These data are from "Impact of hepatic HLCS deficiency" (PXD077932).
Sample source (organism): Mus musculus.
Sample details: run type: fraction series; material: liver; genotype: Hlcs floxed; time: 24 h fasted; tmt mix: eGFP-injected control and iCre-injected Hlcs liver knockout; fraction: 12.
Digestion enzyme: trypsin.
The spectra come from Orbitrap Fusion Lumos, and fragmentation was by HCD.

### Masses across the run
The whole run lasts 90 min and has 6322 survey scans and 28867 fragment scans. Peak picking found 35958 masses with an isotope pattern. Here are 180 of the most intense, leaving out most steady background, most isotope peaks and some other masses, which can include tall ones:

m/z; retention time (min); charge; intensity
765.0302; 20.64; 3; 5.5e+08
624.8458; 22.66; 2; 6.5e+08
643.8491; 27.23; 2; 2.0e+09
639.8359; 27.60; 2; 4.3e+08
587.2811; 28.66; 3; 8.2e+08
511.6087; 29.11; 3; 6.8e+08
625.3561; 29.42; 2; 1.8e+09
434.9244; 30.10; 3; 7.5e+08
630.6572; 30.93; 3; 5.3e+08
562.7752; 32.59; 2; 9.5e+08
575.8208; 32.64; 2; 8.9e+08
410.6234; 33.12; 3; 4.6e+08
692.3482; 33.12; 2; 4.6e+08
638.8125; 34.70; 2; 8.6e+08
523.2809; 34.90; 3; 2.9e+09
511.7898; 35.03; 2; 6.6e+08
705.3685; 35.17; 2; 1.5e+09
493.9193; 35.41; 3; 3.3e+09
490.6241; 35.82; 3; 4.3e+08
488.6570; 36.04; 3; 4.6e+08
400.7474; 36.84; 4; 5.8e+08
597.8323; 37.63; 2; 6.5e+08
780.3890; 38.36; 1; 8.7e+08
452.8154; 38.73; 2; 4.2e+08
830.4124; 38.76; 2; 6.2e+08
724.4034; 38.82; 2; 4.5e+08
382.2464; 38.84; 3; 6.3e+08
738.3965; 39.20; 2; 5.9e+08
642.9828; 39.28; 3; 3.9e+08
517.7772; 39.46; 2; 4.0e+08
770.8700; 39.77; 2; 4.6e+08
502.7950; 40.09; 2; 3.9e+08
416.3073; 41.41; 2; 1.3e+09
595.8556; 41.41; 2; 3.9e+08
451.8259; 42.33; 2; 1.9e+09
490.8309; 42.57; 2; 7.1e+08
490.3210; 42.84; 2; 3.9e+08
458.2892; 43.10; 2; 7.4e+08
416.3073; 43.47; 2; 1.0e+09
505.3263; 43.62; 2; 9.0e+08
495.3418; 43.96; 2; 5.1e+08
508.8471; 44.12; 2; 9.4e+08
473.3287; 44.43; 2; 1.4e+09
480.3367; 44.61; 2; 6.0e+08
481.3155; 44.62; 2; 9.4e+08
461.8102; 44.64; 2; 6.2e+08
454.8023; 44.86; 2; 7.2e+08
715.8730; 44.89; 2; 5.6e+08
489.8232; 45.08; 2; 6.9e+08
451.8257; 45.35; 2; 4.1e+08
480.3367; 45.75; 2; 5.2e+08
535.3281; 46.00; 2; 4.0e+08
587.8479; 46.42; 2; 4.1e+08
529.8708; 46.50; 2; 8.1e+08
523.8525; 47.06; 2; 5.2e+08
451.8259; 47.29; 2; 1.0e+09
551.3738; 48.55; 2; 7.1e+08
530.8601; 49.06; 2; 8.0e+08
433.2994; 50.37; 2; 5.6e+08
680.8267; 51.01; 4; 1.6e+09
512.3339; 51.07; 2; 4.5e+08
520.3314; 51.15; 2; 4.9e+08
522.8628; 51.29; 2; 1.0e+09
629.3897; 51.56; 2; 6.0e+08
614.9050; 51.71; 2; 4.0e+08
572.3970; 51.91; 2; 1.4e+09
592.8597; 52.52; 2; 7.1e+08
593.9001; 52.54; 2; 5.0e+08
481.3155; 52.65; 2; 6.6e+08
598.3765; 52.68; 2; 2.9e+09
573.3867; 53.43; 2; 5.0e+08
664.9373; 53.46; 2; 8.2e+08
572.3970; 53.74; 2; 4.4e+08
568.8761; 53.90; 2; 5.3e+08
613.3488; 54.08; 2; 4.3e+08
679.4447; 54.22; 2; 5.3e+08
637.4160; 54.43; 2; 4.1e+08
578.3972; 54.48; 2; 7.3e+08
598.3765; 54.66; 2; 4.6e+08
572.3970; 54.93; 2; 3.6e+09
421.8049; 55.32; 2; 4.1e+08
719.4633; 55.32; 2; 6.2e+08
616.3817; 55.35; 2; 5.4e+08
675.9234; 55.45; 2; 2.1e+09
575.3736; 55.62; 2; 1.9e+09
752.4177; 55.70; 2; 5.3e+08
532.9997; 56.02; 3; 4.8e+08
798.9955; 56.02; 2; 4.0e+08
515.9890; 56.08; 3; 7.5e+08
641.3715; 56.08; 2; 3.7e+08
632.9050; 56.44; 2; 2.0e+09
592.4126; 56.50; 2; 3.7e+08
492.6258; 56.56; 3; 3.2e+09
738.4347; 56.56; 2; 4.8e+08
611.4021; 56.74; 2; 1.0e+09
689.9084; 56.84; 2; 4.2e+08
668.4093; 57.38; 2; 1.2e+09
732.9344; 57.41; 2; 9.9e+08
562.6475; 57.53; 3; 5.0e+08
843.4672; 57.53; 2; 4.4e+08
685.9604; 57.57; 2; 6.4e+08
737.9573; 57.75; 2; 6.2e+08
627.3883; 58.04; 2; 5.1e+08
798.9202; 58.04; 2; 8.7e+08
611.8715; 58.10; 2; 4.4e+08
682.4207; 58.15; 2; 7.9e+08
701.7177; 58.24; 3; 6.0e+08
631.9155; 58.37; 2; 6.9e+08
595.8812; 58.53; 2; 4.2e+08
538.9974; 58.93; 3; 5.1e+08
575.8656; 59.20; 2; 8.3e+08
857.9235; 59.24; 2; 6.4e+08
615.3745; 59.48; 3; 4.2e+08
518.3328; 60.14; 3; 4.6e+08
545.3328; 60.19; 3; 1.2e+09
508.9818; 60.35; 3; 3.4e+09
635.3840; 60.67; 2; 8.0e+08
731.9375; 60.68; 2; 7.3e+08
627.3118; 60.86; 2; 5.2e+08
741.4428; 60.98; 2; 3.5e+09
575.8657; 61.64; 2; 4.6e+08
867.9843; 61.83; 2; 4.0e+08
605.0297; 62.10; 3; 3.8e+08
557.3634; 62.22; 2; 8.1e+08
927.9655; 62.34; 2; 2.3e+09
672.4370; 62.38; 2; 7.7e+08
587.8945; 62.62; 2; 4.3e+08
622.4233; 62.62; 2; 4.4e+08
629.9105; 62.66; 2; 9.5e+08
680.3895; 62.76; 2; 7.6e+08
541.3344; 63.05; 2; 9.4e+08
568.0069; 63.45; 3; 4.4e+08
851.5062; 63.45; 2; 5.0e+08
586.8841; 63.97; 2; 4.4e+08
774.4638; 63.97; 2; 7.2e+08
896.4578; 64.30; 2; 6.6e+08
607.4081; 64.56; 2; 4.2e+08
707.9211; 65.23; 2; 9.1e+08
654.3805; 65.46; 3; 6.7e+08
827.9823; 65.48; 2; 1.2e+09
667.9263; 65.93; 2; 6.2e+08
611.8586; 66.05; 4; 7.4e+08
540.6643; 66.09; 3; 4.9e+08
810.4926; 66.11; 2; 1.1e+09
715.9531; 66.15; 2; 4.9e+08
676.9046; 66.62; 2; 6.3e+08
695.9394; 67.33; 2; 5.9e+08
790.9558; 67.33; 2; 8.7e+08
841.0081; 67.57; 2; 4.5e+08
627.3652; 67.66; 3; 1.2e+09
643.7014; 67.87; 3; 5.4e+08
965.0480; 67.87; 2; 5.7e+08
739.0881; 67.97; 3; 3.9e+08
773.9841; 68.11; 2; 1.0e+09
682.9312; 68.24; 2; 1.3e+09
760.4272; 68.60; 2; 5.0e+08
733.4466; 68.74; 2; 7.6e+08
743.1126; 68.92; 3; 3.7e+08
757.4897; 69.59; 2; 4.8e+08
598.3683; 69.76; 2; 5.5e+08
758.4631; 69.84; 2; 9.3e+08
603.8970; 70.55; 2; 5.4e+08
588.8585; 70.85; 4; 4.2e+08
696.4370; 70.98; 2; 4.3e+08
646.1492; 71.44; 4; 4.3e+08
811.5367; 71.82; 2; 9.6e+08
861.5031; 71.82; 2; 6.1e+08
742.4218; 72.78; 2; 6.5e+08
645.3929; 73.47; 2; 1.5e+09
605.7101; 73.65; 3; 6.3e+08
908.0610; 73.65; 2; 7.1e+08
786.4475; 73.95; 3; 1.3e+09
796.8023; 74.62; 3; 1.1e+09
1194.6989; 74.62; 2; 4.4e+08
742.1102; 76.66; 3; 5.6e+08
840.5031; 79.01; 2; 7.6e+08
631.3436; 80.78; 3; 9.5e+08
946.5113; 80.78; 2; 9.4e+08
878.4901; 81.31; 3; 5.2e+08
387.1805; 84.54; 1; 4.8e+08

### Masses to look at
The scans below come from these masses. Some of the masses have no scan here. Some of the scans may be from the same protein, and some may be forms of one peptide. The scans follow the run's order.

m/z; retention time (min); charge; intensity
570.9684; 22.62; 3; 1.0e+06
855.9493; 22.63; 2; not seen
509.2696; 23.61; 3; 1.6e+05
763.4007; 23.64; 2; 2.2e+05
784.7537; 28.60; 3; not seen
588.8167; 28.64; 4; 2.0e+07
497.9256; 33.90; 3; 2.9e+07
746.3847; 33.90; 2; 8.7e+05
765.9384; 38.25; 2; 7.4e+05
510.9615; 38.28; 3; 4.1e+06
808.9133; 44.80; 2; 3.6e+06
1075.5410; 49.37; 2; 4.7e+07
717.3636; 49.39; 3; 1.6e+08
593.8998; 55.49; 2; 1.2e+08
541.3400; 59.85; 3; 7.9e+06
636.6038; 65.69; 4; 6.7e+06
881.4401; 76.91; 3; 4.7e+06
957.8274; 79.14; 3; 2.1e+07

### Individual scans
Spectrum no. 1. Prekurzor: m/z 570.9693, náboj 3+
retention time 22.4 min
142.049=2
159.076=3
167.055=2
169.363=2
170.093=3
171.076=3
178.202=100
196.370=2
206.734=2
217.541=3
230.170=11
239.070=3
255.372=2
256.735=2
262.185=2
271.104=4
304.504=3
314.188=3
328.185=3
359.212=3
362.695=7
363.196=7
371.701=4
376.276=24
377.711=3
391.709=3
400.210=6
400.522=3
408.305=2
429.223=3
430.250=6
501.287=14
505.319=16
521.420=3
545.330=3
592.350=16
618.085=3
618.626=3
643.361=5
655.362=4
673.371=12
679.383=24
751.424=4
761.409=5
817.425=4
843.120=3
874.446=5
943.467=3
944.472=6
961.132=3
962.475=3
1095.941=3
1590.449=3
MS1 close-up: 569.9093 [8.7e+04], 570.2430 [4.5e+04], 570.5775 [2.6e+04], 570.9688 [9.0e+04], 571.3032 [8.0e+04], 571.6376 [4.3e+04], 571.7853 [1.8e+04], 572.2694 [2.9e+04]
Assignment: (+229.16)-EAAATSGGSASSEK(+229.16) 99%
Assignments:
mz,ion
376.276,y1
505.319,y2
592.350,y3
679.383,y4
359.212,b1
430.250,b2
501.287,b3
673.371,b5
817.425,b7
874.446,b8
655.362,b5-H2O
943.467,b9-H2O
230.170,intact tag

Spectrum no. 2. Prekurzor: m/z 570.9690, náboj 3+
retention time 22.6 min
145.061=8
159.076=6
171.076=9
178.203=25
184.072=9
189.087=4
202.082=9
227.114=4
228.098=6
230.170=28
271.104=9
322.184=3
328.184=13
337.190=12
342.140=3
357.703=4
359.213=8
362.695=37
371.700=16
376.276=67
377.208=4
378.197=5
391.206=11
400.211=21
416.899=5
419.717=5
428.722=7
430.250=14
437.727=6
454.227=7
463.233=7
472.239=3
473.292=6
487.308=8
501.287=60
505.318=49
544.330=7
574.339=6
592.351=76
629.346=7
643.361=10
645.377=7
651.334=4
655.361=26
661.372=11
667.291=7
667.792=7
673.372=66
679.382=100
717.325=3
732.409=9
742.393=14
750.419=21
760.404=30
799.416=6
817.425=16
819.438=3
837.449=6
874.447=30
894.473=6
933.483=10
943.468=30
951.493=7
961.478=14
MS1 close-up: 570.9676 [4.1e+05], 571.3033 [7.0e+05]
Same precursor as scan 1 and at about the same time. Recurring here: scan 1's b3, b5, b7, b8, y1, y2, y3 and y4.
Assignment: (+229.16)-EAAATSGGSASSEK(+229.16) 99%
Assignments:
mz,ion
376.276,y1
505.318,y2
592.351,y3
679.382,y4
750.419,y5
837.449,y6
894.473,y7
951.493,y8
359.213,b1
430.250,b2
501.287,b3
673.372,b5
760.404,b6
817.425,b7
874.447,b8
961.478,b9
487.308,y2-H2O
574.339,y3-H2O
661.372,y4-H2O
732.409,y5-H2O
819.438,y6-H2O
933.483,y8-H2O
655.361,b5-H2O
742.393,b6-H2O
799.416,b7-H2O
943.468,b9-H2O
473.292,a3
645.377,a5
145.061,int SG
159.076,int SA
171.076,int TS-H2O
184.072,int SGG-H2O
189.087,int TS
202.082,int SGG
230.170,intact tag

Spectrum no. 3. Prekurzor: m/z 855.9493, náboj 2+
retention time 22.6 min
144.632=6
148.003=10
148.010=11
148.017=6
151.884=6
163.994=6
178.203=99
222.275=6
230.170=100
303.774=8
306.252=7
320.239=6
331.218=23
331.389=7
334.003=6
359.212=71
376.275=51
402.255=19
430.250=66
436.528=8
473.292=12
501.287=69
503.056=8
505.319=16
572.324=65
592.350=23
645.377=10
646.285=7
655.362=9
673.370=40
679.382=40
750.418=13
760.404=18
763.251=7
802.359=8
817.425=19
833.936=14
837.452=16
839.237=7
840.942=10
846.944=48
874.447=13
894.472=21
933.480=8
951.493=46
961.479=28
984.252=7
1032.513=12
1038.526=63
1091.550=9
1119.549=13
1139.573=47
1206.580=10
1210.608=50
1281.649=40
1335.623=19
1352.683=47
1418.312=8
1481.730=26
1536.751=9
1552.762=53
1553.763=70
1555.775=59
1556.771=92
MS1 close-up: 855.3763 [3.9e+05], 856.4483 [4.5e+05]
The same neutral mass as scan 2, in a different charge state and at about the same time. The peaks in common include that scan's y1, y2, y3, y4, y5, y6, y7 and y8.
Assignment: (+229.16)-EAAATSGGSASSEK(+229.16) 99%
Assignments:
mz,ion
376.275,y1
505.319,y2
592.350,y3
679.382,y4
750.418,y5
837.452,y6
894.472,y7
951.493,y8
1038.526,y9
1139.573,y10
1210.608,y11
1281.649,y12
1352.683,y13
359.212,b1
430.250,b2
501.287,b3
572.324,b4
673.370,b5
760.404,b6
817.425,b7
874.447,b8
961.479,b9
1032.513,b10
1119.549,b11
1206.580,b12
1335.623,b13
933.480,y8-H2O
655.362,b5-H2O
331.218,a1
402.255,a2
473.292,a3
645.377,a5
1091.550,a11
846.944,precursor-H2O++
230.170,intact tag

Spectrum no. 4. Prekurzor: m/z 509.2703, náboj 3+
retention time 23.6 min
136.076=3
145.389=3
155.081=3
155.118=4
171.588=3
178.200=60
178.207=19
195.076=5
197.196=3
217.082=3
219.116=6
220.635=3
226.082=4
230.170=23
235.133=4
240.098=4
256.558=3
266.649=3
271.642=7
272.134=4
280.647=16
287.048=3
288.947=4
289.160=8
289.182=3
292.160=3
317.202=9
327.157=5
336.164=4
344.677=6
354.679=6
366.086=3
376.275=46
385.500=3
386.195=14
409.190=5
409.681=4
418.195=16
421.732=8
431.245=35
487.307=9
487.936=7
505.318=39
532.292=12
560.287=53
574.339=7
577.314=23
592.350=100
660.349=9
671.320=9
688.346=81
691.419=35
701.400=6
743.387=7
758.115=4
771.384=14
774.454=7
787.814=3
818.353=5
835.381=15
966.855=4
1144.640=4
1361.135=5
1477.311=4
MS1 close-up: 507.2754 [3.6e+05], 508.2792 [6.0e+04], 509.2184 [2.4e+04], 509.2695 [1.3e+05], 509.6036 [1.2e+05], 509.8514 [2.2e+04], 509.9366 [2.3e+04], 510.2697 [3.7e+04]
Assignment: (+229.16)-SNEQM(+15.99)VSEK(+229.16) 99%
Assignments:
mz,ion
376.275,y1
505.318,y2
592.350,y3
691.419,y4
317.202,b1
431.245,b2
560.287,b3
688.346,b4
835.381,b5
487.307,y2-H2O
574.339,y3-H2O
774.454,y5-CH4SO
671.320,b4-NH3
771.384,b5-CH4SO
818.353,b5-NH3
532.292,a3
660.349,a4
487.936,precursor-CH4SO+++
217.082,int SE
230.170,intact tag

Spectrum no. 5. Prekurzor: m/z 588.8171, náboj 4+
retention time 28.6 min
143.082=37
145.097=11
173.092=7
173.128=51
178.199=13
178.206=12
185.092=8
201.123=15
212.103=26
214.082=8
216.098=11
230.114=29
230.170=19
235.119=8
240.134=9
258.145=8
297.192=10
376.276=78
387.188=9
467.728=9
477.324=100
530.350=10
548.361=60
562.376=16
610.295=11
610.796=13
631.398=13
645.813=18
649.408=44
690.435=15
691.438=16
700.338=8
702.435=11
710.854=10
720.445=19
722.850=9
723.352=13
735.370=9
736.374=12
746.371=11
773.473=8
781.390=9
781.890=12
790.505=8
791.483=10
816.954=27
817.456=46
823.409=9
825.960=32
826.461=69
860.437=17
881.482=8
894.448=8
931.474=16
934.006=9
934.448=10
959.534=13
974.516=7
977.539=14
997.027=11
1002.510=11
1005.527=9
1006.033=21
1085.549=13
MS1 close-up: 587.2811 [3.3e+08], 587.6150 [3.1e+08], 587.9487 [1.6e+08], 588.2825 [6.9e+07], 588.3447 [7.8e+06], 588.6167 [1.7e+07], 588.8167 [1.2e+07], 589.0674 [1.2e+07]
Assignment: AASLGSSQPSRPHVGEAATATK(+229.16) 99%
Assignments:
mz,ion
376.276,y1
477.324,y2
548.361,y3
649.408,y4
720.445,y5
791.483,y6
977.539,y8
825.960,y14++
1005.527,y18++
143.082,b2
230.114,b3
781.390,b16++
530.350,y3-H2O
631.398,y4-H2O
702.435,y5-H2O
773.473,y6-H2O
959.534,y8-H2O
816.954,y14-H2O++
881.482,y15-NH3++
997.027,y18-NH3++
212.103,b3-H2O
145.097,int AT-CO
173.092,int AT
173.128,int SL-CO
185.092,int PS
201.123,int SL
216.098,int SQ
235.119,int PH
240.134,int SLG-H2O
258.145,int SLG
230.170,intact tag
781.890,b16++ iso1
817.456,y14-H2O++ iso1
1006.033,y18++ iso1

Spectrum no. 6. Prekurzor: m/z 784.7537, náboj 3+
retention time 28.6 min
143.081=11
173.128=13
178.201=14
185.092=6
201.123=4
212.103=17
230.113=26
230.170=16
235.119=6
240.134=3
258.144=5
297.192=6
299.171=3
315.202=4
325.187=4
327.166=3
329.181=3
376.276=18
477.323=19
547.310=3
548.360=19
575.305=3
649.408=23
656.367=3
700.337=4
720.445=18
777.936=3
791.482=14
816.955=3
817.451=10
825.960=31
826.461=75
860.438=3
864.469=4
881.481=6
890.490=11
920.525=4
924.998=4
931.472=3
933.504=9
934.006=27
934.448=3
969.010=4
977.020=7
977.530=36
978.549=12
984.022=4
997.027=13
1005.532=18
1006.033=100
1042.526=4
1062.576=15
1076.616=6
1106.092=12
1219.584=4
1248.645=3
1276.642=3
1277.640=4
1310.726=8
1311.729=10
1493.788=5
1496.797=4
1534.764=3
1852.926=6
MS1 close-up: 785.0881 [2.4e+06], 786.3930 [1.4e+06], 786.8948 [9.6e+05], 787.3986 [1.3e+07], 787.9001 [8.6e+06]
Same neutral mass as scan 5, in a different charge state and at about the same time. Shared peaks include scan 5's y1, y2, y3, y4, y5, y6, y14++ and y18++.
Assignment: AASLGSSQPSRPHVGEAATATK(+229.16) 99%
Assignments:
mz,ion
376.276,y1
477.323,y2
548.360,y3
649.408,y4
720.445,y5
791.482,y6
920.525,y7
1076.616,y9
1310.726,y11
825.960,y14++
933.504,y16++
977.020,y17++
1005.532,y18++
143.081,b2
230.113,b3
1042.526,b11
1276.642,b13
816.955,y14-H2O++
817.451,y14-NH3++
881.481,y15-NH3++
924.998,y16-NH3++
997.027,y18-NH3++
212.103,b3-H2O
325.187,b4-H2O
1248.645,a13
173.128,int SL-CO
185.092,int PS
201.123,int SL
235.119,int PH
240.134,int SLG-H2O
258.144,int SLG
329.181,int ASLG
575.305,int PSRPH
230.170,intact tag
1277.640,b13 iso1
1311.729,y11 iso1

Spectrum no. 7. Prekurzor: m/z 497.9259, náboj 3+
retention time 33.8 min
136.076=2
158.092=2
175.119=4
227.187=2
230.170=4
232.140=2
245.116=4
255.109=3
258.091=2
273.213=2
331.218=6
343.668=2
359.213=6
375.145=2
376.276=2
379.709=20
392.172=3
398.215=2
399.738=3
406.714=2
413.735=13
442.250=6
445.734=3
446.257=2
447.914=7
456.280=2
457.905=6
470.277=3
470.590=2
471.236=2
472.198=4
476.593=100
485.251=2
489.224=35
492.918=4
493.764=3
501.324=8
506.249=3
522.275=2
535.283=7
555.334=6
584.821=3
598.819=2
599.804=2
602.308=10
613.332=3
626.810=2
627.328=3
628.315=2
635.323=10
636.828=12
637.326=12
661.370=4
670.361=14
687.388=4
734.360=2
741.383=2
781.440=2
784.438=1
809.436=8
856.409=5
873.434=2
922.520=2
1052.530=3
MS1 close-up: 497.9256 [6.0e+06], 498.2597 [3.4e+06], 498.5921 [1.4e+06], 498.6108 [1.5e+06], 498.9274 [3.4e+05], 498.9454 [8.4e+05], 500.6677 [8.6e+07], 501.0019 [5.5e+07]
Assignment: (+229.16)-EM(+15.99)IDRIPC(+57.02)GR 99%
Assignments:
mz,ion
175.119,y1
232.140,y2
392.172,y3
489.224,y4
245.116,y4++
602.308,y5
379.709,y6++
873.434,y7
493.764,y8++
359.213,b1
506.249,b2
734.360,b4
445.734,b5++
158.092,y1-NH3
375.145,y3-NH3
472.198,y4-NH3
741.383,y6-NH3
856.409,y7-NH3
485.251,y8-NH3++
442.250,b2-CH4SO
555.334,b3-CH4SO
670.361,b4-CH4SO
331.218,a1
476.593,precursor-CH4SO+++
230.170,intact tag

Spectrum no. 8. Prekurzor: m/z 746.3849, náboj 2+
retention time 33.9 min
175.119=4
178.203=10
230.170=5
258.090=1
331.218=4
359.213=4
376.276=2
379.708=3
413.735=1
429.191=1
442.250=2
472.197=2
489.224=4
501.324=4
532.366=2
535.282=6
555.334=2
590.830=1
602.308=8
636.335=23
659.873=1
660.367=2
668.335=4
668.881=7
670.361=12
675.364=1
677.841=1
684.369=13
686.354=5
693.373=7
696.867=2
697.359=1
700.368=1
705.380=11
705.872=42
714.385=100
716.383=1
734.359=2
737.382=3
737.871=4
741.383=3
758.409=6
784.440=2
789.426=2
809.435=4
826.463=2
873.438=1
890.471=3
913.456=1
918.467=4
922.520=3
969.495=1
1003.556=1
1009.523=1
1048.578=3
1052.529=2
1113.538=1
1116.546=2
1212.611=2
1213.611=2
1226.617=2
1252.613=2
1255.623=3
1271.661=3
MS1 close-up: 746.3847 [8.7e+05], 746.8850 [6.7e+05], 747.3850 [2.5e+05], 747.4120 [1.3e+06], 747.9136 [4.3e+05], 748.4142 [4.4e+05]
The same neutral mass as scan 7, in a different charge state and at about the same time. Shared peaks include scan 7's b1, b4, y1, y4, y5, y6++ and y7.
Assignment: (+229.16)-EM(+15.99)IDRIPC(+57.02)GR 99%
Assignments:
mz,ion
175.119,y1
489.224,y4
602.308,y5
758.409,y6
379.708,y6++
873.438,y7
359.213,b1
734.359,b4
472.197,y4-NH3
741.383,y6-NH3
969.495,y8-NH3
442.250,b2-CH4SO
555.334,b3-CH4SO
670.361,b4-CH4SO
826.463,b5-CH4SO
331.218,a1
714.385,precursor-CH4SO++
737.382,precursor-H2O++
737.871,precursor-NH3++
230.170,intact tag

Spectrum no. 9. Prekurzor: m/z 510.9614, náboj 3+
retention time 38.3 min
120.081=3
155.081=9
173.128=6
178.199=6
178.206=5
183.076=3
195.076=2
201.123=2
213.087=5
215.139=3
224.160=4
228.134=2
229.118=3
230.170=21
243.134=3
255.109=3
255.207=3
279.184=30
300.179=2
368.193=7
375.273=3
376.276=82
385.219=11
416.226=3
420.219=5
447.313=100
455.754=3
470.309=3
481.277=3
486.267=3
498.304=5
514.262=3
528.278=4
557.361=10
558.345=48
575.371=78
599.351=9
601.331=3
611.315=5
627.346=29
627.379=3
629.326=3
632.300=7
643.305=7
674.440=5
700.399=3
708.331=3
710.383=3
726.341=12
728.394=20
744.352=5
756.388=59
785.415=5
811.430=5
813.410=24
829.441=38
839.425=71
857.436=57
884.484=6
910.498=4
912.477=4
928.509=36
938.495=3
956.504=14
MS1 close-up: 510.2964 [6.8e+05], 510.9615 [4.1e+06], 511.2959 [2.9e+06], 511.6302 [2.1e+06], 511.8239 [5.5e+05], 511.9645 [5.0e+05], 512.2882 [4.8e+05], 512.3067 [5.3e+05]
Assignment: LDRLEETVQAK(+229.16) 99%
Assignments:
mz,ion
376.276,y1
447.313,y2
224.160,y2++
575.371,y3
674.440,y4
229.118,b2
385.219,b3
498.304,b4
627.346,b5
756.388,b6
857.436,b7
956.504,b8
557.361,y3-H2O
558.345,y3-NH3
368.193,b3-NH3
481.277,b4-NH3
839.425,b7-H2O
420.219,b7-H2O++
938.495,b8-H2O
201.123,a2
470.309,a4
599.351,a5
728.394,a6
829.441,a7
928.509,a8
215.139,int LE-CO
228.134,int VQ
243.134,int LE
514.262,int DRLE
528.278,int RLEE
230.170,intact tag

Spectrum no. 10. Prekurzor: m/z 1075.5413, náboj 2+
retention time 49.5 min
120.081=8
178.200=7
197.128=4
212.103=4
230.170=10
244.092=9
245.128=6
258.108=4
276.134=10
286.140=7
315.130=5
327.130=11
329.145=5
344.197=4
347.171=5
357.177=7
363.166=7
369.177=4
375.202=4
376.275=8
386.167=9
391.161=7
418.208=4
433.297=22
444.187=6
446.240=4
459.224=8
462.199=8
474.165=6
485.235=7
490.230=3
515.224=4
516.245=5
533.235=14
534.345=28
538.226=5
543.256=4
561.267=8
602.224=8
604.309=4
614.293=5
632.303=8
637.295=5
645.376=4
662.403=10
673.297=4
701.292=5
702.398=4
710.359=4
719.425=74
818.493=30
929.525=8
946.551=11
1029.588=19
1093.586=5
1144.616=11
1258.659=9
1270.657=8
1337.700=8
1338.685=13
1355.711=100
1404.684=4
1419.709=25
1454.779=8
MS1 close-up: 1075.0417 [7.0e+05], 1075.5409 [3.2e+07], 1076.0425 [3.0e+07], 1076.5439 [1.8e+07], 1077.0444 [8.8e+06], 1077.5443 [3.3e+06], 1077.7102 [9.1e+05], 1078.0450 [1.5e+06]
Assignment: AAVDAGFVPNDM(+15.99)QVGQTGK(+229.16) 99%
Assignments:
mz,ion
376.275,y1
433.297,y2
534.345,y3
662.403,y4
719.425,y5
818.493,y6
946.551,y7
1093.586,y8
1419.709,y11
710.359,y11++
357.177,b4
485.235,b6
632.303,b7
645.376,y4-NH3
702.398,y5-NH3
929.525,y7-NH3
1029.588,y8-CH4SO
1144.616,y9-CH4SO
1258.659,y10-CH4SO
1355.711,y11-CH4SO
1454.779,y12-CH4SO
614.293,b7-H2O
604.309,a7
244.092,int DAG
276.134,int AGF
286.140,int AVD
327.130,int PND
344.197,int FVP
375.202,int AGFV
391.161,int DAGF
474.165,int PNDM(+15.99)
602.224,int PNDM(+15.99)Q
701.292,int PNDM(+15.99)QV
120.081,immonium F
230.170,intact tag

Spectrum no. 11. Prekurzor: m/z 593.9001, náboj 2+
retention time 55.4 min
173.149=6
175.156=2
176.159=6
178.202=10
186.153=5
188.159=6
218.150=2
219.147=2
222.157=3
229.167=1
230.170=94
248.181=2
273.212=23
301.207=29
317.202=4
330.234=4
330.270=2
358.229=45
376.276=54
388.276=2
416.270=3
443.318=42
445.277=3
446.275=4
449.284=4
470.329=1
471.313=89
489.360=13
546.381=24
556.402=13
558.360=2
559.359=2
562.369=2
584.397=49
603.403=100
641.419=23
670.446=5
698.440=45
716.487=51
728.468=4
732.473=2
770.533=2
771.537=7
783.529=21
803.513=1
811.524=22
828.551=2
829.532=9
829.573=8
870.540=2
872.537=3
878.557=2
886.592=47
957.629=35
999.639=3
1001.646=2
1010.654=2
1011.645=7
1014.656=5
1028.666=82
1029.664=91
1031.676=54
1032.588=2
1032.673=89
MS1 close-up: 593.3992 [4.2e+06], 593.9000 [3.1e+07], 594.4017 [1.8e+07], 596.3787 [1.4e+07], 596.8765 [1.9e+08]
Assignment: (+229.16)-AGLIGGIK(+229.16) 99%
Assignments:
mz,ion
376.276,y1
489.360,y2
546.381,y3
603.403,y4
716.487,y5
829.573,y6
886.592,y7
301.207,b1
358.229,b2
471.313,b3
584.397,b4
641.419,b5
698.440,b6
811.524,b7
273.212,a1
330.234,a2
443.318,a3
556.402,a4
670.446,a6
783.529,a7
230.170,intact tag

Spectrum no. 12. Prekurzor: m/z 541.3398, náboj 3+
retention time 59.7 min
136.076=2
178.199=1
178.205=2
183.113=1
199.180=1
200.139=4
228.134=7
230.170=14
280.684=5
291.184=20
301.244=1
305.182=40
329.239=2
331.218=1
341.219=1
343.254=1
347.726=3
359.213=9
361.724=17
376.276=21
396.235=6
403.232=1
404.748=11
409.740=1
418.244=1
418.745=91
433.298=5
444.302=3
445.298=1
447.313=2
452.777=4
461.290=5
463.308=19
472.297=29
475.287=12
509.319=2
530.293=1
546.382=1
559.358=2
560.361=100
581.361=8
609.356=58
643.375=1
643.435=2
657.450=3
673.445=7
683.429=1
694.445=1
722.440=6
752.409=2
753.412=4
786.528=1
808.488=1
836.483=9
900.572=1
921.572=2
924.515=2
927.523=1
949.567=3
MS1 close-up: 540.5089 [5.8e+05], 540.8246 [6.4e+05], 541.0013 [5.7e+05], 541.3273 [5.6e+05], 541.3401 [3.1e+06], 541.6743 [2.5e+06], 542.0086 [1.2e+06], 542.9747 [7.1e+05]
Assignment: (+229.16)-ELHINLIPSK(+229.16) 99%
Assignments:
mz,ion
376.276,y1
463.308,y2
560.361,y3
280.684,y3++
673.445,y4
786.528,y5
900.572,y6
359.213,b1
472.297,b2
609.356,b3
305.182,b3++
722.440,b4
361.724,b4++
836.483,b5
418.745,b5++
949.567,b6
475.287,b6++
445.298,y2-H2O
409.740,b5-H2O++
331.218,a1
444.302,a2
581.361,a3
694.445,a4
808.488,a5
921.572,a6
200.139,int IN-CO
228.134,int IN
341.219,int INL
230.170,intact tag

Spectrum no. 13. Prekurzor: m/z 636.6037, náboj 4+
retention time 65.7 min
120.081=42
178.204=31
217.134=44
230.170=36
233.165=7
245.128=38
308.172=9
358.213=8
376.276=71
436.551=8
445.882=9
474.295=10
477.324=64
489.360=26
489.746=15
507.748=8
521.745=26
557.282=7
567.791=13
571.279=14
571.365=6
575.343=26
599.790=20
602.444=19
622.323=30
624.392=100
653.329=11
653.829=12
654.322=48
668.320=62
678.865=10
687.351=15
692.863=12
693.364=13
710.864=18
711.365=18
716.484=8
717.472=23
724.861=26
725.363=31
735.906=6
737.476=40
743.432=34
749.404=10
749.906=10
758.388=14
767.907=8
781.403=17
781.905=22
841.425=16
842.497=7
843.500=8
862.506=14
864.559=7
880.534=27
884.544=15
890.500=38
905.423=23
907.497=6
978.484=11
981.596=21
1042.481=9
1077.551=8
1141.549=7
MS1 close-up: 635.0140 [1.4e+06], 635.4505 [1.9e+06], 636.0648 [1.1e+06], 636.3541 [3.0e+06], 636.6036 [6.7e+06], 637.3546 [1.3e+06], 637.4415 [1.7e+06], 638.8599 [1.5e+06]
Assignment: (+229.16)-GPSSEAM(+15.99)HLGHLVPFIFTK(+229.16) isolated at M+1 98%
Assignments:
mz,ion
376.276,y1
477.324,y2
624.392,y3
737.476,y4
884.544,y5
981.596,y6
687.351,b5
758.388,b6
905.423,b7
1042.481,b8
521.745,b8++
781.403,b13++
841.425,b7-CH4SO
978.484,b8-CH4SO
308.172,int HLG
358.213,int PFI
120.081,immonium F
230.170,intact tag
781.905,b13++ iso1

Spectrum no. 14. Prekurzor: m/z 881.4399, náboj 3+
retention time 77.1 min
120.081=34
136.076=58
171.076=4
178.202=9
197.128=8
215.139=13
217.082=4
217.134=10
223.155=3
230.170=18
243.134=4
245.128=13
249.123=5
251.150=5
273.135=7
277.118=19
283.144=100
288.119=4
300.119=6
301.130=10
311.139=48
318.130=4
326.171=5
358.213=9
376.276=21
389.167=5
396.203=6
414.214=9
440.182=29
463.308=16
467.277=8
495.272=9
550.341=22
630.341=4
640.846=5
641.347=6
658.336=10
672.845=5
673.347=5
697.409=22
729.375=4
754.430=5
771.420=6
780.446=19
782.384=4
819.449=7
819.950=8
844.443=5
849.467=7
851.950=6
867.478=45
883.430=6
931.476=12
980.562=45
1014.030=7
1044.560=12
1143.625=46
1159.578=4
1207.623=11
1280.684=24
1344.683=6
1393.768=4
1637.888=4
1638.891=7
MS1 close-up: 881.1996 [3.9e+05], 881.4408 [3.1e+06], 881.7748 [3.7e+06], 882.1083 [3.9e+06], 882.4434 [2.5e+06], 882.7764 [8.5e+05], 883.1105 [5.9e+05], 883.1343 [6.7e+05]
Assignment: YFEITSEAPFLHYLSM(+15.99)FSSK(+229.16) 99%
Assignments:
mz,ion
376.276,y1
463.308,y2
550.341,y3
697.409,y4
844.443,y5
931.476,y6
1044.560,y7
1207.623,y8
1344.683,y9
672.845,y9++
311.139,b2
440.182,b3
223.155,y2-H2O++
780.446,y5-CH4SO
414.214,y5-NH3++
867.478,y6-CH4SO
980.562,y7-CH4SO
1143.625,y8-CH4SO
1280.684,y9-CH4SO
640.846,y9-CH4SO++
1393.768,y10-CH4SO
1637.888,y12-CH4SO
283.144,a2
197.128,int IT-H2O
215.139,int IT
217.082,int SE
217.134,int PF-CO
243.134,int EI
245.128,int PF
249.123,int FE-CO
251.150,int LH
273.135,int HY-CO
277.118,int FE
288.119,int SEA
300.119,int TSE-H2O
301.130,int HY
318.130,int TSE
358.213,int PFL
389.167,int TSEA
495.272,int PFLH
658.336,int PFLHY
771.420,int PFLHYL
120.081,immonium F
136.076,immonium Y
230.170,intact tag
641.347,y9-CH4SO++ iso1
673.347,y9++ iso1
1638.891,y12-CH4SO iso1

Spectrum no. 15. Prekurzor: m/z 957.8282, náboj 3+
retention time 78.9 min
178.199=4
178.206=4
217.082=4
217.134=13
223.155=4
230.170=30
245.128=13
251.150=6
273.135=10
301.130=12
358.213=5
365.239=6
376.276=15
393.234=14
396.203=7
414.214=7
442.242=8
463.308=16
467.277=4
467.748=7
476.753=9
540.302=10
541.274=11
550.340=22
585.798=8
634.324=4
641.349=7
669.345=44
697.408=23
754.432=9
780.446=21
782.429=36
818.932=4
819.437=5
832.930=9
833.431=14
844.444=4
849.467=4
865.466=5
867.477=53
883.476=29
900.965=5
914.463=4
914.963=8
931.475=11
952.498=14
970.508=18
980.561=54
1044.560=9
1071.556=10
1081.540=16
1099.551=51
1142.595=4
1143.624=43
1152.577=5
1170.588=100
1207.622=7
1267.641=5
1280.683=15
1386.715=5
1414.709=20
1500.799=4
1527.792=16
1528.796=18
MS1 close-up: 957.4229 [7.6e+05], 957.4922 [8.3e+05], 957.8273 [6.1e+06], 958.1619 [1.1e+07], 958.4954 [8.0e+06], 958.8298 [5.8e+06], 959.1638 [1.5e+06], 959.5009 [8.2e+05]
Compared with scan 14, the neutral mass is about 229.16 Da heavier. Recurring here: that scan's y1, y2, y3, y4, y5, y6, y7 and y8. Shifted by that mass: scan 14's b2 to 540.302, b3 to 669.345.
Assignment: (+229.16)-YFEITSEAPFLHYLSM(+15.99)FSSK(+229.16) 99%
Assignments:
mz,ion
376.276,y1
463.308,y2
550.340,y3
697.408,y4
844.444,y5
931.475,y6
1044.560,y7
1207.622,y8
393.234,b1
540.302,b2
669.345,b3
782.429,b4
883.476,b5
970.508,b6
1099.551,b7
1170.588,b8
1267.641,b9
1414.709,b10
1527.792,b11
832.930,b12++
914.463,b13++
223.155,y2-H2O++
780.446,y5-CH4SO
414.214,y5-NH3++
867.477,y6-CH4SO
980.561,y7-CH4SO
1143.624,y8-CH4SO
1280.683,y9-CH4SO
865.466,b5-H2O
952.498,b6-H2O
1081.540,b7-H2O
1152.577,b8-H2O
365.239,a1
641.349,a3
754.432,a4
1071.556,a7
1142.595,a8
1386.715,a10
217.082,int SE
217.134,int PF-CO
245.128,int PF
251.150,int LH
273.135,int HY-CO
301.130,int HY
358.213,int PFL
230.170,intact tag
833.431,b12++ iso1
914.963,b13++ iso1
1528.796,b11 iso1

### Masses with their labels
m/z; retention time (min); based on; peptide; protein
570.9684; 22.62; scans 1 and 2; (+229.16)-EAAATSGGSASSEK(+229.16); Etfa
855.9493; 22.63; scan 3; (+229.16)-EAAATSGGSASSEK(+229.16); Etfa
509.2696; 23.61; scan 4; (+229.16)-SNEQM(+15.99)VSEK(+229.16); Cast
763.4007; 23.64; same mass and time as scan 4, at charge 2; (+229.16)-SNEQM(+15.99)VSEK(+229.16); Cast
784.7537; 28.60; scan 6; AASLGSSQPSRPHVGEAATATK(+229.16); Cast
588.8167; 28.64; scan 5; AASLGSSQPSRPHVGEAATATK(+229.16); Cast
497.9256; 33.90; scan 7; (+229.16)-EM(+15.99)IDRIPC(+57.02)GR; Decr1
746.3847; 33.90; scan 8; (+229.16)-EM(+15.99)IDRIPC(+57.02)GR; Decr1
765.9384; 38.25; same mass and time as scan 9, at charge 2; LDRLEETVQAK(+229.16); Coro1a
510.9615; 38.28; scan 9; LDRLEETVQAK(+229.16); Coro1a
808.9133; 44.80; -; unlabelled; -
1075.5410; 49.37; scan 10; AAVDAGFVPNDM(+15.99)QVGQTGK(+229.16); Etfa
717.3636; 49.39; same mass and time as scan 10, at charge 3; AAVDAGFVPNDM(+15.99)QVGQTGK(+229.16); Etfa
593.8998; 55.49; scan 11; (+229.16)-AGLIGGIK(+229.16); Ddc
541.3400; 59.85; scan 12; (+229.16)-ELHINLIPSK(+229.16); Hsp90aa1
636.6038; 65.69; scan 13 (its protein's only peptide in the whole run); (+229.16)-GPSSEAM(+15.99)HLGHLVPFIFTK(+229.16) isolated at M+1; Wars1 (rests on one peptide)
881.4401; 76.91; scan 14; YFEITSEAPFLHYLSM(+15.99)FSSK(+229.16); Coro1a
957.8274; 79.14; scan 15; (+229.16)-YFEITSEAPFLHYLSM(+15.99)FSSK(+229.16); Coro1a

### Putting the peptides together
- Scans 1, 2, 3 and 10: 2 peptides of Electron transfer flavoprotein subunit alpha, mitochondrial (Etfa, Q99LC5). These scans cover residues 174-187 and 250-268 of its 333 residues.
- Scans 4, 5 and 6: 2 peptides of Calpastatin (Cast, P51125). These scans cover residues 49-70 and 165-173 of its 788 residues.
- Scans 9, 14 and 15: 2 peptides of Coronin-1A (Coro1a, O89053). These scans cover residues 294-313 and 451-461 of its 461 residues.